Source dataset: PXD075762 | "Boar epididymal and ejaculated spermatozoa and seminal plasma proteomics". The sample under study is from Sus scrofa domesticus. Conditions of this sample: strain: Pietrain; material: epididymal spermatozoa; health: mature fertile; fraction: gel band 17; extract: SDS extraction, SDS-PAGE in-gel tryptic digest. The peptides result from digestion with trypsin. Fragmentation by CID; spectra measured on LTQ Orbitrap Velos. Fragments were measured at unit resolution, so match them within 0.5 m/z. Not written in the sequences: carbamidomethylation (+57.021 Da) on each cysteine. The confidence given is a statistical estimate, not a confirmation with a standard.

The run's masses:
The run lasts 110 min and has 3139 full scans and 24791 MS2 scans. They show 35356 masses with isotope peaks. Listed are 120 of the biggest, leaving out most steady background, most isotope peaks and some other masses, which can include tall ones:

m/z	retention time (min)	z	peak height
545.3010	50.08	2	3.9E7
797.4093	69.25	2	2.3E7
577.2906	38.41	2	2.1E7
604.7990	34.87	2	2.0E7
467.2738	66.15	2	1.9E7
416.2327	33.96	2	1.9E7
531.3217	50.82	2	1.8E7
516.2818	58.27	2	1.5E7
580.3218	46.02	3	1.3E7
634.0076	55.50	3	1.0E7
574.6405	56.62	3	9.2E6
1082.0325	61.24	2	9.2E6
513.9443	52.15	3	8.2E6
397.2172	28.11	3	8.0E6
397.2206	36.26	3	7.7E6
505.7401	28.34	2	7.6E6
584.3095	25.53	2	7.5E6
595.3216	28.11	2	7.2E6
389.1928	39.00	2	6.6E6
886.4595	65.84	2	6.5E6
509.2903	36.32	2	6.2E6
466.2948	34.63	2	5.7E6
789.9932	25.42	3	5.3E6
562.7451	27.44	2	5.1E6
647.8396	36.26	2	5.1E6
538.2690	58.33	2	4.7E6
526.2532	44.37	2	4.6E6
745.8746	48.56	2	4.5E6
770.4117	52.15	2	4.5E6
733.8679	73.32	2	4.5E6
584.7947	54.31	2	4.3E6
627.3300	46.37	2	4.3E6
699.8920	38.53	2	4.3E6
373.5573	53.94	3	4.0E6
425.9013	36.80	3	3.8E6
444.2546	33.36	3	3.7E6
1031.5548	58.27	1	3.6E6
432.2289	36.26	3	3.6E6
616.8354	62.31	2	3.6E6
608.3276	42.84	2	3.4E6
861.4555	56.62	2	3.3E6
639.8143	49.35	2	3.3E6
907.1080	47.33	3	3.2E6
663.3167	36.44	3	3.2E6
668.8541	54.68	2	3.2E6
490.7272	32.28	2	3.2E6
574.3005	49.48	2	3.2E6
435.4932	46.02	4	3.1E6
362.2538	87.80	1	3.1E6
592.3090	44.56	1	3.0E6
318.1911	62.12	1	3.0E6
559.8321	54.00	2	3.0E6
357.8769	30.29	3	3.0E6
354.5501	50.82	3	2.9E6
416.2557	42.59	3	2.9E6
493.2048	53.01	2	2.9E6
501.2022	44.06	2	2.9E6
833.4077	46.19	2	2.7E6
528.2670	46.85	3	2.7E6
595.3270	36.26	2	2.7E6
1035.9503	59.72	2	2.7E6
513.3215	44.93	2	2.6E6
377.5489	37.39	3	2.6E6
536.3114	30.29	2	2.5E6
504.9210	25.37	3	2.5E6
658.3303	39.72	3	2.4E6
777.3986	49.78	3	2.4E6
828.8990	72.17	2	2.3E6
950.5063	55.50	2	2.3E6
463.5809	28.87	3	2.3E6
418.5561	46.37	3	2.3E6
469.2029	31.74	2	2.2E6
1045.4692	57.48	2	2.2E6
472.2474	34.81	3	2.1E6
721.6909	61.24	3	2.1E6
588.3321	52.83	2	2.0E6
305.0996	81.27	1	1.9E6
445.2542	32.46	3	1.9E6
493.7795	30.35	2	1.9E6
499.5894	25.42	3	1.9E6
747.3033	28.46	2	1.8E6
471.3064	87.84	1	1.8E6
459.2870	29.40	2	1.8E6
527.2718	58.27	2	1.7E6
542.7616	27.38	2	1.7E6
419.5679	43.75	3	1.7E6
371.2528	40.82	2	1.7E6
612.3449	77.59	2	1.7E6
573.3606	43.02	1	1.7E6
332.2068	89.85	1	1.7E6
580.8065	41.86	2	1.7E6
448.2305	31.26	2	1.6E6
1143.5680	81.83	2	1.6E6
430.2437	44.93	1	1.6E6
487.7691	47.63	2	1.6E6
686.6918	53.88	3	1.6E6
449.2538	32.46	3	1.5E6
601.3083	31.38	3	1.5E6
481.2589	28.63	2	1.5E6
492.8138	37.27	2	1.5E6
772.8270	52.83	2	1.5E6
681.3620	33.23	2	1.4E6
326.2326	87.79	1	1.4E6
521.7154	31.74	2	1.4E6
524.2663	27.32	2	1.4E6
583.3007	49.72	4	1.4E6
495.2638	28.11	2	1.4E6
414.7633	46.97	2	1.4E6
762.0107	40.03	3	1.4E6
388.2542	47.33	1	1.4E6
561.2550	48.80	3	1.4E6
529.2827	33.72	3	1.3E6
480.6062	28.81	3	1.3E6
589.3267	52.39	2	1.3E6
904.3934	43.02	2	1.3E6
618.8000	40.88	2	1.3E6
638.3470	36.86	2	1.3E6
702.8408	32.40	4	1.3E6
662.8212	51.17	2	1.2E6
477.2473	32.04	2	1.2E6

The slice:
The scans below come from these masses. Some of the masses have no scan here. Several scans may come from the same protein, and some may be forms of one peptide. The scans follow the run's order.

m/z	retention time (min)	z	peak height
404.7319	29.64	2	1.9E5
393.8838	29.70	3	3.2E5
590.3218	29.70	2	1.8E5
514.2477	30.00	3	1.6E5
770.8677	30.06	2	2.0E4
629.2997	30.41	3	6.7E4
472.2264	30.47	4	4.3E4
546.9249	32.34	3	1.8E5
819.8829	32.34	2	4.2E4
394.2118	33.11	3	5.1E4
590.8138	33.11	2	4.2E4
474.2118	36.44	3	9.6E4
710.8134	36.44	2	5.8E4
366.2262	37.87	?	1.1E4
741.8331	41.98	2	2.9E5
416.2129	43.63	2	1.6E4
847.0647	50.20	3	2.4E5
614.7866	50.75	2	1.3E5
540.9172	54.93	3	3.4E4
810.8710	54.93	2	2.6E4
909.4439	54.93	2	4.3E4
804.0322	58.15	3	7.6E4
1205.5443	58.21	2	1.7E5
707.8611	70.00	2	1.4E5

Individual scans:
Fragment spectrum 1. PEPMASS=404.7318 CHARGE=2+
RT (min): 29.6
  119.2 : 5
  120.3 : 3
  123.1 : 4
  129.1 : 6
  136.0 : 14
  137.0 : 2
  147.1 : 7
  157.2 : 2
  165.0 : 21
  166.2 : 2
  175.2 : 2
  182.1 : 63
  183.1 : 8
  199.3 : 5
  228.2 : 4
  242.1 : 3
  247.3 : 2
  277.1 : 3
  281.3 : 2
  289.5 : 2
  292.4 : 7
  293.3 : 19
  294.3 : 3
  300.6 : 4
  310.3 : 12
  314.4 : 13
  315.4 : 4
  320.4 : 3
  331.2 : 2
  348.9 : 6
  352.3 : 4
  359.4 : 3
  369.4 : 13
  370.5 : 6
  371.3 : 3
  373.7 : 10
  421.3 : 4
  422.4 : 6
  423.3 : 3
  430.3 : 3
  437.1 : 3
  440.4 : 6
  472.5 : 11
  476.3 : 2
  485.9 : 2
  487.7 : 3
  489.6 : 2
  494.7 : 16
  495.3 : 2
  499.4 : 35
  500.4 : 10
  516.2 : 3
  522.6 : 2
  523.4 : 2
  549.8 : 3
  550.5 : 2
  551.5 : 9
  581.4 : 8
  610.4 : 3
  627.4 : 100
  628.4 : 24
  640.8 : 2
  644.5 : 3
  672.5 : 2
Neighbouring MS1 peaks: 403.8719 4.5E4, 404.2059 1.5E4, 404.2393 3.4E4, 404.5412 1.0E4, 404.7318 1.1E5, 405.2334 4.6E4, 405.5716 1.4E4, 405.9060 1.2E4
Candidate sequences:
  KVSALQY | high
From: Polycystin-2-like protein 2 (PKD2L2, I3LK18)
What each peak is:
182.1 → y1
310.3 → y2
581.4 → y5
228.2 → b2
499.4 → b5
627.4 → b6
314.4 → b6^2
293.3 → y2-NH3
369.4 → b4-NH3
610.4 → b6-NH3
136.0 → imm(Y)
500.4 → b5 M+1
628.4 → b6 M+1

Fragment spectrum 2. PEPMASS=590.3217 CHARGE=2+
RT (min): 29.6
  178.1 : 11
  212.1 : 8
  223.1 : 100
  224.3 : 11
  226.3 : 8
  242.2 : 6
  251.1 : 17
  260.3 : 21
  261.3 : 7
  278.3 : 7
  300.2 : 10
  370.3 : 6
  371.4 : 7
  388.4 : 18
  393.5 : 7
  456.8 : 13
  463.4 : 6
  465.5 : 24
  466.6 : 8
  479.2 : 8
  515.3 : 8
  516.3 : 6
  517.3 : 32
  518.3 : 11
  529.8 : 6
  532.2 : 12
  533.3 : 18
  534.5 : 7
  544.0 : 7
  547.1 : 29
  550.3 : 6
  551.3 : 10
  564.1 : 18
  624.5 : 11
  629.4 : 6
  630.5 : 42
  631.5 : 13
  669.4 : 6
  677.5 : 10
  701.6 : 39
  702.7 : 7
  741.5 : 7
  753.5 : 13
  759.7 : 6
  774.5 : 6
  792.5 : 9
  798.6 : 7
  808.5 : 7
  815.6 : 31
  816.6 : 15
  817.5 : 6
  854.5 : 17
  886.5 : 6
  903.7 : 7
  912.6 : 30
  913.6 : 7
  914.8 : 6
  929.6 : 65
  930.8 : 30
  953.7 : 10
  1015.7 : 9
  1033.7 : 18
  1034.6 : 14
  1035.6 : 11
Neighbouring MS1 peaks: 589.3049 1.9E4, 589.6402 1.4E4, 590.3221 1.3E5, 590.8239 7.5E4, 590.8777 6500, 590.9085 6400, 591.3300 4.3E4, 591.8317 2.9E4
Candidate sequences:
  SYNNALEKLK | high
From: Polycystin-2-like protein 2 (PKD2L2, I3LK18)
What each peak is:
260.3 → y2
388.4 → y3
517.3 → y4
630.5 → y5
701.6 → y6
815.6 → y7
929.6 → y8
465.5 → y8^2
547.1 → y9^2
251.1 → b2
479.2 → b4
550.3 → b5
792.5 → b7
1033.7 → b9
242.2 → y2-H2O
370.3 → y3-H2O
371.4 → y3-NH3
798.6 → y7-NH3
912.6 → y8-NH3
532.2 → b5-H2O
533.3 → b5-NH3
774.5 → b7-H2O
1015.7 → b9-H2O
223.1 → a2
518.3 → y4 M+1
631.5 → y5 M+1
702.7 → y6 M+1
816.6 → y7 M+1
913.6 → y8-NH3 M+1
930.8 → y8 M+1
1034.6 → b9 M+1

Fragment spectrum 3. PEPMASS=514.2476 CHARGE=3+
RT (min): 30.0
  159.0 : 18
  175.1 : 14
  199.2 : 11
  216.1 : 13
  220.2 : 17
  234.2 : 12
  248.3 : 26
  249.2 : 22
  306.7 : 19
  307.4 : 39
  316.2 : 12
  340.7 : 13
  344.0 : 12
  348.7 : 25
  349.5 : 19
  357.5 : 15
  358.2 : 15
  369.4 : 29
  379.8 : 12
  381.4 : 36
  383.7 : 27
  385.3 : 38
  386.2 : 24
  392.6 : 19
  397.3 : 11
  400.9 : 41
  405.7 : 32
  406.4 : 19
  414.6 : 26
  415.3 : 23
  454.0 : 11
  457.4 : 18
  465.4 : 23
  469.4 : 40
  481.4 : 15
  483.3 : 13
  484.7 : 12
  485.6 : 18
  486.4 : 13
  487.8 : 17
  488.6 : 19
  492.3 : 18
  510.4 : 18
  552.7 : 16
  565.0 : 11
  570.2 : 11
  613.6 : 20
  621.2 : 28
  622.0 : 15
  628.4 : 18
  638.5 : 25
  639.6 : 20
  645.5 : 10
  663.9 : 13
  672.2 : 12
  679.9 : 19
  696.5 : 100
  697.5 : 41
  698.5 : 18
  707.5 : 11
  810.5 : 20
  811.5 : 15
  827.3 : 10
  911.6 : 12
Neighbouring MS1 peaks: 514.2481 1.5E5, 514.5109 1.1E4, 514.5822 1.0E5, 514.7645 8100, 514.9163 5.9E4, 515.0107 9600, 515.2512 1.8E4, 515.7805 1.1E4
Candidate sequences:
  QHHLNTNWEFSK | high
From: Epididymal protein 3B (E3, Q8MI70)
What each peak is:
234.2 → y2
381.4 → y3
510.4 → y4
696.5 → y5
810.5 → y6
405.7 → y6^2
911.6 → y7
570.2 → y9^2
638.5 → y10^2
248.3 → b2-H2O
385.3 → b3-H2O
159.0 → imm(W)
697.5 → y5 M+1

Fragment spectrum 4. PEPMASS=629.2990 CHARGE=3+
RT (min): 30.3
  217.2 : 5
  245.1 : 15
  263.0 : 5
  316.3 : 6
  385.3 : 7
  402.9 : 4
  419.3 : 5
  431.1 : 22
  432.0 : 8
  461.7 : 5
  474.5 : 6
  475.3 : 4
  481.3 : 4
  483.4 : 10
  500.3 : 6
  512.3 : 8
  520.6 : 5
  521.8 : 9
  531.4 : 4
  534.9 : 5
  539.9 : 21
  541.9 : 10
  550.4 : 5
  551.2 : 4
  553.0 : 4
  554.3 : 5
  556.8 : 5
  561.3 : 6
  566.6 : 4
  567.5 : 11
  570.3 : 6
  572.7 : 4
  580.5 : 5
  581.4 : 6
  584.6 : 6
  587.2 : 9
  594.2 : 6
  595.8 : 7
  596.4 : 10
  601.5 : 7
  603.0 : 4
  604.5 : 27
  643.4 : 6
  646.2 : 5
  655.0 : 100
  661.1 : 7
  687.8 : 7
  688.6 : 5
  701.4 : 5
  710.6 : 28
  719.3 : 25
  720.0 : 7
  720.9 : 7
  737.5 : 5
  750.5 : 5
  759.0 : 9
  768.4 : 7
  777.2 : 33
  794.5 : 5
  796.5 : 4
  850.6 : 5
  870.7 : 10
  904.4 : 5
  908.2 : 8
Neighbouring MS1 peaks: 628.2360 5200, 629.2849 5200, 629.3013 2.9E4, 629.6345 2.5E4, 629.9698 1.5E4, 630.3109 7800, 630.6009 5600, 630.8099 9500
Candidate sequences:
  EGFDETEIQSAEKM[Oxidation]KK | high
From: Polycystin-2-like protein 2 (PKD2L2, I3LK18)
What each peak is:
550.4 → y4
750.5 → y6
483.4 → y8^2
539.9 → y9^2
655.0 → y11^2
719.3 → y12^2
777.2 → y13^2
850.6 → y14^2
567.5 → y14^3
710.6 → y12-H2O^2
431.1 → b4-H2O or y11-H2O^3
604.5 → y10^2 or b11^2
870.7 → b15^2 or y15-NH3^2

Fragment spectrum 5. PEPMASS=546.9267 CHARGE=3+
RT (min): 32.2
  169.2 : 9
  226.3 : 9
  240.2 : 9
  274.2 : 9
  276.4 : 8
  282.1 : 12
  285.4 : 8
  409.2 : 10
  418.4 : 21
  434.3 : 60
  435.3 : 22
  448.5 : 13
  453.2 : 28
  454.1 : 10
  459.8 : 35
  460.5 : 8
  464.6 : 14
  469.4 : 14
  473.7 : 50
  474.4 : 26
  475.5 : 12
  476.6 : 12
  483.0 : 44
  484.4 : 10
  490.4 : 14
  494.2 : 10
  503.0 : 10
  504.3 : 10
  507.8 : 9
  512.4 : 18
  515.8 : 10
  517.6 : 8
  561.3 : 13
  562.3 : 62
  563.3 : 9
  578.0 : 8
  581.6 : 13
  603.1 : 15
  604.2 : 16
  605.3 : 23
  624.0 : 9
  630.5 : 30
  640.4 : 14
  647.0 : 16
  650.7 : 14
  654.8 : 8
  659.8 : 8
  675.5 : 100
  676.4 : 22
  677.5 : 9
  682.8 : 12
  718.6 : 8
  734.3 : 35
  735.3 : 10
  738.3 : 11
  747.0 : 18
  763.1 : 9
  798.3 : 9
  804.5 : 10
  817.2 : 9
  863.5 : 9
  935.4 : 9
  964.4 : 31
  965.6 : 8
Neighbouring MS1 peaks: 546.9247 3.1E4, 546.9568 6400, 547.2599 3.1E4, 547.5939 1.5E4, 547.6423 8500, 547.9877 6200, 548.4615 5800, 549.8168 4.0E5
Candidate sequences:
  REGFDETEIQSAEK | high
From: Polycystin-2-like protein 2 (PKD2L2, I3LK18)
What each peak is:
276.4 → y2
434.3 → y4
562.3 → y5
675.5 → y6
804.5 → y7
453.2 → y8^2
605.3 → b5
734.3 → b6
418.4 → b7^2
964.4 → b8
483.0 → b8^2
647.0 → b11^2
747.0 → b13^2
473.7 → b8-H2O^2
435.3 → y4 M+1
563.3 → y5 M+1
676.4 → y6 M+1
735.3 → b6 M+1

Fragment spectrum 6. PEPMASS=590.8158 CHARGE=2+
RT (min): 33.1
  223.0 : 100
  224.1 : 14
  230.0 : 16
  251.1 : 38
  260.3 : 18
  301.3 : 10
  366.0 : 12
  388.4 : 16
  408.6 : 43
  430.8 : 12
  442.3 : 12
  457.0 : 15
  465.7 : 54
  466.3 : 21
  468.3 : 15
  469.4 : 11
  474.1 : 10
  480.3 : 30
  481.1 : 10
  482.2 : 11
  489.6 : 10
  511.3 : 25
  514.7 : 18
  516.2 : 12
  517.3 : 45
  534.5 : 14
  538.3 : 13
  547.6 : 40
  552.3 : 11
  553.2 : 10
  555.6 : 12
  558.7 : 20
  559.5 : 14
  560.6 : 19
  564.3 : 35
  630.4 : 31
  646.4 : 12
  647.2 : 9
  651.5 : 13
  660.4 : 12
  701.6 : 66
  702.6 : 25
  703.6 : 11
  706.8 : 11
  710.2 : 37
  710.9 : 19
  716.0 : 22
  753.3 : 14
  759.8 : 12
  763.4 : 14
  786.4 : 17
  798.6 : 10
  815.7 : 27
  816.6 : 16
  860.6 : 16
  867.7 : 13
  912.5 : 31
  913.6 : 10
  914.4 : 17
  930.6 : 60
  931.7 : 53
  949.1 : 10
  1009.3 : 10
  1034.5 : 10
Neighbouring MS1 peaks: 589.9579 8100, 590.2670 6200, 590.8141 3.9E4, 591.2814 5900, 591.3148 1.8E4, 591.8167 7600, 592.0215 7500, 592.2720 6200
Compared with scan 2, this peptide measures about 0.99 Da heavier. Recurring here: that scan's b2, y2, y3, y4, y5, y6, y7 and y8^2.
Candidate sequences:
  SYN[Deamidated]NALEKLK | low
  SYNN[Deamidated]ALEKLK | low
The site of the modification is ambiguous.
From: Polycystin-2-like protein 2 (PKD2L2, I3LK18)
What each peak is (first sequence):
260.3 → y2
388.4 → y3
517.3 → y4
630.4 → y5
701.6 → y6
815.7 → y7
408.6 → y7^2
930.6 → y8
465.7 → y8^2
547.6 → y9^2
251.1 → b2
480.3 → b4
646.4 → b6-H2O
223.0 → a2
481.1 → b4 M+1
702.6 → y6 M+1
816.6 → y7 M+1

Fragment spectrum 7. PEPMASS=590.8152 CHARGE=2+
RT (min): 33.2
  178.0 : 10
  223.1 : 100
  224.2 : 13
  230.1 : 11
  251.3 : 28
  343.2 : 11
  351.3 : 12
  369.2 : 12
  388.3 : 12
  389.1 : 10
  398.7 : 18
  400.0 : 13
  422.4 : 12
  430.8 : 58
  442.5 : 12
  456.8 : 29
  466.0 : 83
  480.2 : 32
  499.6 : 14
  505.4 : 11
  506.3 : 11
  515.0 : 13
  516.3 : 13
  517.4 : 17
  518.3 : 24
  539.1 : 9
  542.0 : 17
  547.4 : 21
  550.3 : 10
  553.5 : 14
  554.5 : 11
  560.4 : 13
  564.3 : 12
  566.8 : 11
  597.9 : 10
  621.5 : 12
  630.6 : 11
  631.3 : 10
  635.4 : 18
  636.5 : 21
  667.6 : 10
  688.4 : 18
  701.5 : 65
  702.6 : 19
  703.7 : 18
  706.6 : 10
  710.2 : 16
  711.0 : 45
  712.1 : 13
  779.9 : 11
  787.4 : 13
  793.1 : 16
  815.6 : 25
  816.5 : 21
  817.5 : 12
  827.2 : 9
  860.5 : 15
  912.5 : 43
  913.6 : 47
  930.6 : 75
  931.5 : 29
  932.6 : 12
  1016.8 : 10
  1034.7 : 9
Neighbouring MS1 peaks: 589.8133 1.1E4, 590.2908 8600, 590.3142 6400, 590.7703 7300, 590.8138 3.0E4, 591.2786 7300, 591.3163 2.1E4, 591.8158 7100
Compared with scan 2, this peptide measures about 0.99 Da heavier. Shared peaks include scan 2's b2, y3, y4, y5, y6 and y9^2.
Candidate sequences:
  SYNN[Deamidated]ALEKLK | fairly high
  SYN[Deamidated]NALEKLK | very low
The site of the modification is ambiguous.
From: Polycystin-2-like protein 2 (PKD2L2, I3LK18)
What each peak is (first sequence):
388.3 → y3
517.4 → y4
630.6 → y5
701.5 → y6
351.3 → y6^2
930.6 → y8
466.0 → y8^2
547.4 → y9^2
251.3 → b2
480.2 → b4
1034.7 → b9
223.1 → a2
702.6 → y6 M+1
931.5 → y8 M+1

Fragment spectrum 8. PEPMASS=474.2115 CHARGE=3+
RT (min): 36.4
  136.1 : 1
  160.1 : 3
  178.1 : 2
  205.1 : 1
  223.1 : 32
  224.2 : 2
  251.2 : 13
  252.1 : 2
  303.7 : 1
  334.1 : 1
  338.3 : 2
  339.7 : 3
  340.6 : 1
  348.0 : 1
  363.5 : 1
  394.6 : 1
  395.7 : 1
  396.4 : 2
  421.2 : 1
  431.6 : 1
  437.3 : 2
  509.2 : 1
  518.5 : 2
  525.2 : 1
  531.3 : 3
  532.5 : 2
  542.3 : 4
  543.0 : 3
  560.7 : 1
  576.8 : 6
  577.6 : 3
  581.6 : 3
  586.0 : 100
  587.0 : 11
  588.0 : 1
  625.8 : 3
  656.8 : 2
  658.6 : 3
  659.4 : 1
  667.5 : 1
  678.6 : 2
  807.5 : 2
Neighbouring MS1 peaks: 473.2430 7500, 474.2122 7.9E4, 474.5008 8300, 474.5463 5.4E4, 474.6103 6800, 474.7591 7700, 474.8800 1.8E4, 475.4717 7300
Candidate sequences:
  SYSYIEFHCSK | high
From: Epididymal protein 3B (E3, Q8MI70)
What each peak is:
531.3 → y4
339.7 → y5^2
807.5 → y6
542.3 → y8^2
586.0 → y9^2
251.2 → b2
658.6 → y10-H2O^2
223.1 → a2

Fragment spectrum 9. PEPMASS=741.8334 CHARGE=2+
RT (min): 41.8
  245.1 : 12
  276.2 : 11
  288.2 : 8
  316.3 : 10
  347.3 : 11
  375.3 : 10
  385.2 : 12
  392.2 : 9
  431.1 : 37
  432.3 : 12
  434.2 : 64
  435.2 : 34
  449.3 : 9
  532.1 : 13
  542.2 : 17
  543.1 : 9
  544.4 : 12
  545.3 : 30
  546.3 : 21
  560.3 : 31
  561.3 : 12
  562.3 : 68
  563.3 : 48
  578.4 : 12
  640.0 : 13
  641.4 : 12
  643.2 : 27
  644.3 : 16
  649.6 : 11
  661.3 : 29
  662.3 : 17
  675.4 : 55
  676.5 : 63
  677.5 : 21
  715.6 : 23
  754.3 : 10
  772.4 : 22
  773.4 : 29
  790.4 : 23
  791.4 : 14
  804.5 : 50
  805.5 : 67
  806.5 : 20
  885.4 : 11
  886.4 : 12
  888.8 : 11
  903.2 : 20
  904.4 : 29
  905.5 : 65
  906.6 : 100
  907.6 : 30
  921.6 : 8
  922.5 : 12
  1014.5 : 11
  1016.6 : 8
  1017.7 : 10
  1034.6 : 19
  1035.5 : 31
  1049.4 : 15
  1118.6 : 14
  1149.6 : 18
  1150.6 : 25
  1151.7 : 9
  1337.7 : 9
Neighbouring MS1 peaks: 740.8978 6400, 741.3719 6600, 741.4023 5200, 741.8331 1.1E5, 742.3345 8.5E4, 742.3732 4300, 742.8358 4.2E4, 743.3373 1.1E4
Against scan 5, this peptide measures about 156.11 Da lighter. Recurring here: that scan's y2, y4, y5, y6 and y7. Shifted by that mass: scan 5's b5 to 449.3 (b4 here).
Candidate sequences:
  EGFDETEIQSAEK | high
From: Polycystin-2-like protein 2 (PKD2L2, I3LK18)
What each peak is:
276.2 → y2
347.3 → y3
434.2 → y4
562.3 → y5
675.4 → y6
804.5 → y7
905.5 → y8
1034.6 → y9
1149.6 → y10
449.3 → b4
921.6 → b8
1049.4 → b9
545.3 → y5-NH3
1016.6 → y9-H2O
431.1 → b4-H2O
560.3 → b5-H2O
661.3 → b6-H2O
790.4 → b7-H2O
432.3 → b4-H2O M+1
561.3 → b5-H2O M+1
791.4 → b7-H2O M+1

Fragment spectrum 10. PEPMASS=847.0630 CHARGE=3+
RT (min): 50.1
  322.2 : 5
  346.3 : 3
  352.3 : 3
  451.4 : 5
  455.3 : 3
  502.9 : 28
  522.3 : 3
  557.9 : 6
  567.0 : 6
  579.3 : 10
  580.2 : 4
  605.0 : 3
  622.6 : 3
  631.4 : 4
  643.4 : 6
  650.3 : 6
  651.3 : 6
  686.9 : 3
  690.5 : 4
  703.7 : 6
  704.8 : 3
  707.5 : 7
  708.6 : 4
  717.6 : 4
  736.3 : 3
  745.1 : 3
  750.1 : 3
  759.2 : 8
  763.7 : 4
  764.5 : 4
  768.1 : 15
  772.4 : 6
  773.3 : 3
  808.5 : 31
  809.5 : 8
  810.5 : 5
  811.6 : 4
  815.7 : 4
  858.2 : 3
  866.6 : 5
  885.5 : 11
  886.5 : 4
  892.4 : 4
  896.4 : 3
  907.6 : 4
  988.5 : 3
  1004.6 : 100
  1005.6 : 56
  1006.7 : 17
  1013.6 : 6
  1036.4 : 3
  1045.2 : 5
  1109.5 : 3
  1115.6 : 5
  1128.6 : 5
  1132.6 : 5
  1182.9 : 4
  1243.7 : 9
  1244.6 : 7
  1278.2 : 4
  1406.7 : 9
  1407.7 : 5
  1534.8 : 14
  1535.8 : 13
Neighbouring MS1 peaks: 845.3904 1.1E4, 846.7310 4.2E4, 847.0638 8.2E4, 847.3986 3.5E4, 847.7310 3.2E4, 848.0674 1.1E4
Candidate sequences:
  KYYSTEIQDDYQPVTQQEFR selected as M+1 | medium
  KYYSTEIQDDYQ[Deamidated]PVTQQEFR | very low
The 1 Da shift has two readings: isotope or deamidation.
From: Polycystin-2-like protein 2 (PKD2L2, I3LK18), if the peptide is right
What each peak is (first sequence):
451.4 → y3
579.3 → y4
707.5 → y5
808.5 → y6
907.6 → y7
1004.6 → y8
502.9 → y8^2
1132.6 → y9
567.0 → y9^2
763.7 → y12^2
455.3 → b3
643.4 → b5
772.4 → b6
885.5 → b7
1013.6 → b8
1128.6 → b9
1243.7 → b10
1406.7 → b11
1534.8 → b12
768.1 → b12^2
690.5 → y5-NH3
580.2 → y4 M+1
708.6 → y5 M+1
773.3 → b6 M+1
809.5 → y6 M+1
886.5 → b7 M+1
1005.6 → y8 M+1
1244.6 → b10 M+1
1407.7 → b11 M+1
1535.8 → b12 M+1

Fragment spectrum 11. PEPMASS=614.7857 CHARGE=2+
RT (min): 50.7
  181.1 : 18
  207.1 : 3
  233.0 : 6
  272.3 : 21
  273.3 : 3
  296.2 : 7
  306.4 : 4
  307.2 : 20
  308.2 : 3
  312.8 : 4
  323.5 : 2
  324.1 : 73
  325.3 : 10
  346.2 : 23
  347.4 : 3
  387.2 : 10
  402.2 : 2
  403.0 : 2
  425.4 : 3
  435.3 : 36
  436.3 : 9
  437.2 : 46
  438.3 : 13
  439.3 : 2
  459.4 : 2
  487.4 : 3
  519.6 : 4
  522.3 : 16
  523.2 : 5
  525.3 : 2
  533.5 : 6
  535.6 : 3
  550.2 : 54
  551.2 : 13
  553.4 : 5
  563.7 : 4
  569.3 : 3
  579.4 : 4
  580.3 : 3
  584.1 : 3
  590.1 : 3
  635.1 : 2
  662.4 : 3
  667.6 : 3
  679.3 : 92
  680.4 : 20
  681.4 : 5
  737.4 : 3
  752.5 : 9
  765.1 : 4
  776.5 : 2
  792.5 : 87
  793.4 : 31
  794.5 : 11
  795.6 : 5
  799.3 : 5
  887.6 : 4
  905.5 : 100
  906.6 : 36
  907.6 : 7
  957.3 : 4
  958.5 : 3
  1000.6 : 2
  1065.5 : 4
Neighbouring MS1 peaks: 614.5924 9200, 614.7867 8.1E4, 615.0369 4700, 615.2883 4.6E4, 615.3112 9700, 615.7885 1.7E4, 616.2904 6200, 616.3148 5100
Candidate sequences:
  YCLIEDYPR | high
From: Epididymal sperm-binding protein 1 (ELSPBP1, Q7YR83)
What each peak is:
272.3 → y2
435.3 → y3
550.2 → y4
679.3 → y5
792.5 → y6
905.5 → y7
1065.5 → y8
324.1 → b2
437.2 → b3
957.3 → b7
887.6 → y7-H2O
296.2 → a2
522.3 → a4
436.3 → y3 M+1
438.3 → b3 M+1
551.2 → y4 M+1
680.4 → y5 M+1
793.4 → y6 M+1
906.6 → y7 M+1

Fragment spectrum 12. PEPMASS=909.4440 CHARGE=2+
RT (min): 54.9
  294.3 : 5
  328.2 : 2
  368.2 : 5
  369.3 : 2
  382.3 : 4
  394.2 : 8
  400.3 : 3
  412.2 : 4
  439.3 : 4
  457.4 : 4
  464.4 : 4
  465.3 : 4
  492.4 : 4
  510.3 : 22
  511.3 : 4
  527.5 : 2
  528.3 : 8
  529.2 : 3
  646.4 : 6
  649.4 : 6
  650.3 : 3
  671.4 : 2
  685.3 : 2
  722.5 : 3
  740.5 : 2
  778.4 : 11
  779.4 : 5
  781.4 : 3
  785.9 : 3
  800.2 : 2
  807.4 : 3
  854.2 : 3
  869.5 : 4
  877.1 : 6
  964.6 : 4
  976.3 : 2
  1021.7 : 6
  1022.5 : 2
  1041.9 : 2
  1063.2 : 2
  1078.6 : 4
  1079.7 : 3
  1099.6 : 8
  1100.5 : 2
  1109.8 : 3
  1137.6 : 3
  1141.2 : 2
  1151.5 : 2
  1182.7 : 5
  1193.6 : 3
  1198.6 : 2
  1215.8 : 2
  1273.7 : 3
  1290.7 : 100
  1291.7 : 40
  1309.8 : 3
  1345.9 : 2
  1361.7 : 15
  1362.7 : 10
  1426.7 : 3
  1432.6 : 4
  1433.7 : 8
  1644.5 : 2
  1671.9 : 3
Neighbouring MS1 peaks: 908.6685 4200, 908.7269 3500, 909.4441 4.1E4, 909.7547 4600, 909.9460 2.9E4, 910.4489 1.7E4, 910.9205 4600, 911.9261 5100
Candidate sequences:
  GTVQAAPDGGWEGQAVFK | high
From: GRAM domain-containing protein (A0A8D1KRD3)
What each peak is:
294.3 → y2
464.4 → y4
649.4 → y6
778.4 → y7
964.6 → y8
1021.7 → y9
1078.6 → y10
1193.6 → y11
1290.7 → y12
1361.7 → y13
457.4 → b5
528.3 → b6
740.5 → b8
1671.9 → b17
1273.7 → y12-NH3
439.3 → b5-H2O
510.3 → b6-H2O
722.5 → b8-H2O
1198.6 → a13
529.2 → b6 M+1
650.3 → y6 M+1
1291.7 → y12 M+1
1362.7 → y13 M+1

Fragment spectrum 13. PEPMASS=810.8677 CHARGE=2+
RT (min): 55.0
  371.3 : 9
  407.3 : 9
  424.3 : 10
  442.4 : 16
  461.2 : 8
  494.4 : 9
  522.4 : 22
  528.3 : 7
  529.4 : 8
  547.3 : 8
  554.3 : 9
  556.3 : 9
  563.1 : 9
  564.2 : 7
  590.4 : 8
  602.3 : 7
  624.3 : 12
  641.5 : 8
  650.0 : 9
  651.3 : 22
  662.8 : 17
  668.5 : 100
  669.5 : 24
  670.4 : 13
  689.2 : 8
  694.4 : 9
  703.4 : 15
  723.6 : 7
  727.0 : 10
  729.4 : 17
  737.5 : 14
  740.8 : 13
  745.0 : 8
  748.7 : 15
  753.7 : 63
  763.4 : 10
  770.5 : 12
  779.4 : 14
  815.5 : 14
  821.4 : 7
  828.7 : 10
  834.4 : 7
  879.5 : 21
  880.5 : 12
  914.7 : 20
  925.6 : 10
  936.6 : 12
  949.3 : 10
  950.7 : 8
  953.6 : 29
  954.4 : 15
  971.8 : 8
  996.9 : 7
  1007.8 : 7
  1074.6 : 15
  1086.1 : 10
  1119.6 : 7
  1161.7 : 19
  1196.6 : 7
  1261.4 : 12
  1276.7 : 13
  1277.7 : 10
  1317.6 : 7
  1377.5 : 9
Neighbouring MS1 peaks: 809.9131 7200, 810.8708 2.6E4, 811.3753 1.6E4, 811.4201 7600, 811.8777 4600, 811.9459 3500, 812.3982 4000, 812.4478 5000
Candidate sequences:
  DTKDSCVFPFNYK | high
From: Epididymal sperm-binding protein 1 (ELSPBP1, Q7YR83)
What each peak is:
424.3 → y3
668.5 → y5
815.5 → y6
914.7 → y7
1074.6 → y8
1161.7 → y9
1276.7 → y10
753.7 → y12^2
547.3 → b5
953.6 → b8
407.3 → y3-NH3
442.4 → b4-H2O
529.4 → b5-H2O
936.6 → b8-NH3
590.4 → b10-H2O^2
669.5 → y5 M+1
1277.7 → y10 M+1

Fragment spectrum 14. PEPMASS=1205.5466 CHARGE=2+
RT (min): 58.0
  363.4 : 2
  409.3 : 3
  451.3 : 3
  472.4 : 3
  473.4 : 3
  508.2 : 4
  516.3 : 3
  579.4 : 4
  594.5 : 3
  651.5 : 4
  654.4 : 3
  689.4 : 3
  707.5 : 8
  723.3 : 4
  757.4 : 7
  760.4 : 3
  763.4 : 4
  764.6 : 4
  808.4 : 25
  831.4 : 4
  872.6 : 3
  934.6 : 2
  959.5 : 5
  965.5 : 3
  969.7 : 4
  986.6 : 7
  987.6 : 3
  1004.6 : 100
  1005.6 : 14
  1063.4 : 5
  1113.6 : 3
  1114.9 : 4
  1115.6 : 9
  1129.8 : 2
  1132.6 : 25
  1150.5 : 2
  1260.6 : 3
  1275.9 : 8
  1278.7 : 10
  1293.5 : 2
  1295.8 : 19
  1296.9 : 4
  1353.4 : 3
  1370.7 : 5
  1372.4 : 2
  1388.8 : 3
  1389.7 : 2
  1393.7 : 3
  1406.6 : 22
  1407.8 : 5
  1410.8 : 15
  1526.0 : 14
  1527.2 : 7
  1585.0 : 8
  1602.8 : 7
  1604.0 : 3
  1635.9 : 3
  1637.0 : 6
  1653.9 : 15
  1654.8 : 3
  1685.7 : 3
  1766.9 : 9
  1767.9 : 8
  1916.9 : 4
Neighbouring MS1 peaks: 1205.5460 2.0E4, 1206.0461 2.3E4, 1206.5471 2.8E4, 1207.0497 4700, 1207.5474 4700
Candidate sequences:
  YYSTEIQDDYQPVTQQEFR | high
From: Polycystin-2-like protein 2 (PKD2L2, I3LK18)
What each peak is:
451.3 → y3
579.4 → y4
707.5 → y5
808.4 → y6
1004.6 → y8
1132.6 → y9
1295.8 → y10
1410.8 → y11
1526.0 → y12
763.4 → y12^2
1653.9 → y13
1766.9 → y14
757.4 → b6
1115.6 → b9
1278.7 → b10
1406.6 → b11
1602.8 → b13
689.4 → y5-H2O
986.6 → y8-H2O
1393.7 → y11-NH3
1635.9 → y13-H2O
1637.0 → y13-NH3
1260.6 → b10-H2O
1388.8 → b11-H2O
1585.0 → b13-H2O
1005.6 → y8 M+1
1296.9 → y10 M+1
1527.2 → y12 M+1
1604.0 → b13 M+1
1654.8 → y13 M+1
1767.9 → y14 M+1

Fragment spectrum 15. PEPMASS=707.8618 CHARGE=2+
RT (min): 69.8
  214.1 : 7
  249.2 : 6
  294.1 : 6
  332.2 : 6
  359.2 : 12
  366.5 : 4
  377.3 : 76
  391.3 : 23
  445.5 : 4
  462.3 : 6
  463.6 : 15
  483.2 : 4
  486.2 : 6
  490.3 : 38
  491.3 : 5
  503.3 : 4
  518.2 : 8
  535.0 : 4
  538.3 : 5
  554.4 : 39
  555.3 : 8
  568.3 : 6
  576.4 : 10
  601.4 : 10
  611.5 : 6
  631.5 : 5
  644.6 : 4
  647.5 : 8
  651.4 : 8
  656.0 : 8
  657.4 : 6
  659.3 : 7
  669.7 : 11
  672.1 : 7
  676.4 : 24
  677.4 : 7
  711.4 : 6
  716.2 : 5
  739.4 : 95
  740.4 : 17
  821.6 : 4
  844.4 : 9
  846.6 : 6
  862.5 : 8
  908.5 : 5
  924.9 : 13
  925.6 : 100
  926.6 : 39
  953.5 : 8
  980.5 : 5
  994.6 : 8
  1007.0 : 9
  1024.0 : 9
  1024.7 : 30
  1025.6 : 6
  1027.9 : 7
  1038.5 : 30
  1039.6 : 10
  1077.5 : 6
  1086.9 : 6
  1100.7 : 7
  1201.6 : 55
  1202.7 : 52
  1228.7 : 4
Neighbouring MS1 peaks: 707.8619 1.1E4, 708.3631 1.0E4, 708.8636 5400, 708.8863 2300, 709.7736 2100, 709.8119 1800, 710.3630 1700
Candidate sequences:
  NVYIWGQYPFK | high
From: Epididymal protein 3B (E3, Q8MI70)
What each peak is:
294.1 → y2
391.3 → y3
554.4 → y4
739.4 → y6
925.6 → y7
463.6 → y7^2
1038.5 → y8
1201.6 → y9
601.4 → y9^2
214.1 → b2
377.3 → b3
490.3 → b4
676.4 → b5
1024.7 → b8
908.5 → y7-NH3
359.2 → b3-H2O
659.3 → b5-NH3
844.4 → b7-NH3
462.3 → a4
491.3 → b4 M+1
555.3 → y4 M+1
677.4 → b5 M+1
740.4 → y6 M+1
926.6 → y7 M+1
1025.6 → b8 M+1
1039.6 → y8 M+1
1202.7 → y9 M+1

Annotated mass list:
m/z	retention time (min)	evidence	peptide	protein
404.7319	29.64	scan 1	KVSALQY	PKD2L2
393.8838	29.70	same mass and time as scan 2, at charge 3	SYNNALEKLK	PKD2L2
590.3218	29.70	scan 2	SYNNALEKLK	PKD2L2
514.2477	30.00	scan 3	QHHLNTNWEFSK	Epididymal protein 3B (Q8MI70)
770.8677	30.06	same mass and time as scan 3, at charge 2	QHHLNTNWEFSK	Epididymal protein 3B (Q8MI70)
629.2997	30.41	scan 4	EGFDETEIQSAEKM[Oxidation]KK	PKD2L2
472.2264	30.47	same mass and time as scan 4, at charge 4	EGFDETEIQSAEKM[Oxidation]KK	PKD2L2
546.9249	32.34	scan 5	REGFDETEIQSAEK	PKD2L2
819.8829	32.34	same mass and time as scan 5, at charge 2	REGFDETEIQSAEK	PKD2L2
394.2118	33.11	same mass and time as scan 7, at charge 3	SYNN[Deamidated]ALEKLK (site uncertain)	PKD2L2
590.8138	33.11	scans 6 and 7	SYNN[Deamidated]ALEKLK (site uncertain)	PKD2L2
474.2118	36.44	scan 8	SYSYIEFHCSK	Epididymal protein 3B (Q8MI70)
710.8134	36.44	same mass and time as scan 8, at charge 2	SYSYIEFHCSK	Epididymal protein 3B (Q8MI70)
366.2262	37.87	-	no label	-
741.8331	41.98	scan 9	EGFDETEIQSAEK	PKD2L2
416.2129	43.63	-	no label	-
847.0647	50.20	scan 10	KYYSTEIQDDYQPVTQQEFR selected as M+1 (uncertain)	PKD2L2, if the peptide is right
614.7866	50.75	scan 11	YCLIEDYPR	ELSPBP1
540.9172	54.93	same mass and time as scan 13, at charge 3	DTKDSCVFPFNYK	ELSPBP1
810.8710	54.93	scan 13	DTKDSCVFPFNYK	ELSPBP1
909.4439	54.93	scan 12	GTVQAAPDGGWEGQAVFK	GRAM domain-containing protein (A0A8D1KRD3)
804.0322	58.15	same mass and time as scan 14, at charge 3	YYSTEIQDDYQPVTQQEFR	PKD2L2
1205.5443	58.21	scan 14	YYSTEIQDDYQPVTQQEFR	PKD2L2
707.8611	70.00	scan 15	NVYIWGQYPFK	Epididymal protein 3B (Q8MI70)

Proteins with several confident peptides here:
- Scans 1, 2, 4, 5, 6, 7, 9 and 14: 6 peptides of Polycystin-2-like protein 2 (PKD2L2, I3LK18). These scans cover residues 518-527, 551-567, 576-594 and 620-626 of its 626 residues. Scan 10 may belong here too.
- Scans 3, 8 and 15: 3 peptides of Epididymal protein 3B (E3, Q8MI70). These scans cover residues 36-47, 90-100 and 118-128 of its 146 residues.
- Scans 11 and 13: 2 peptides of Epididymal sperm-binding protein 1 (ELSPBP1, Q7YR83). These scans cover residues 24-36 and 65-73 of its 223 residues.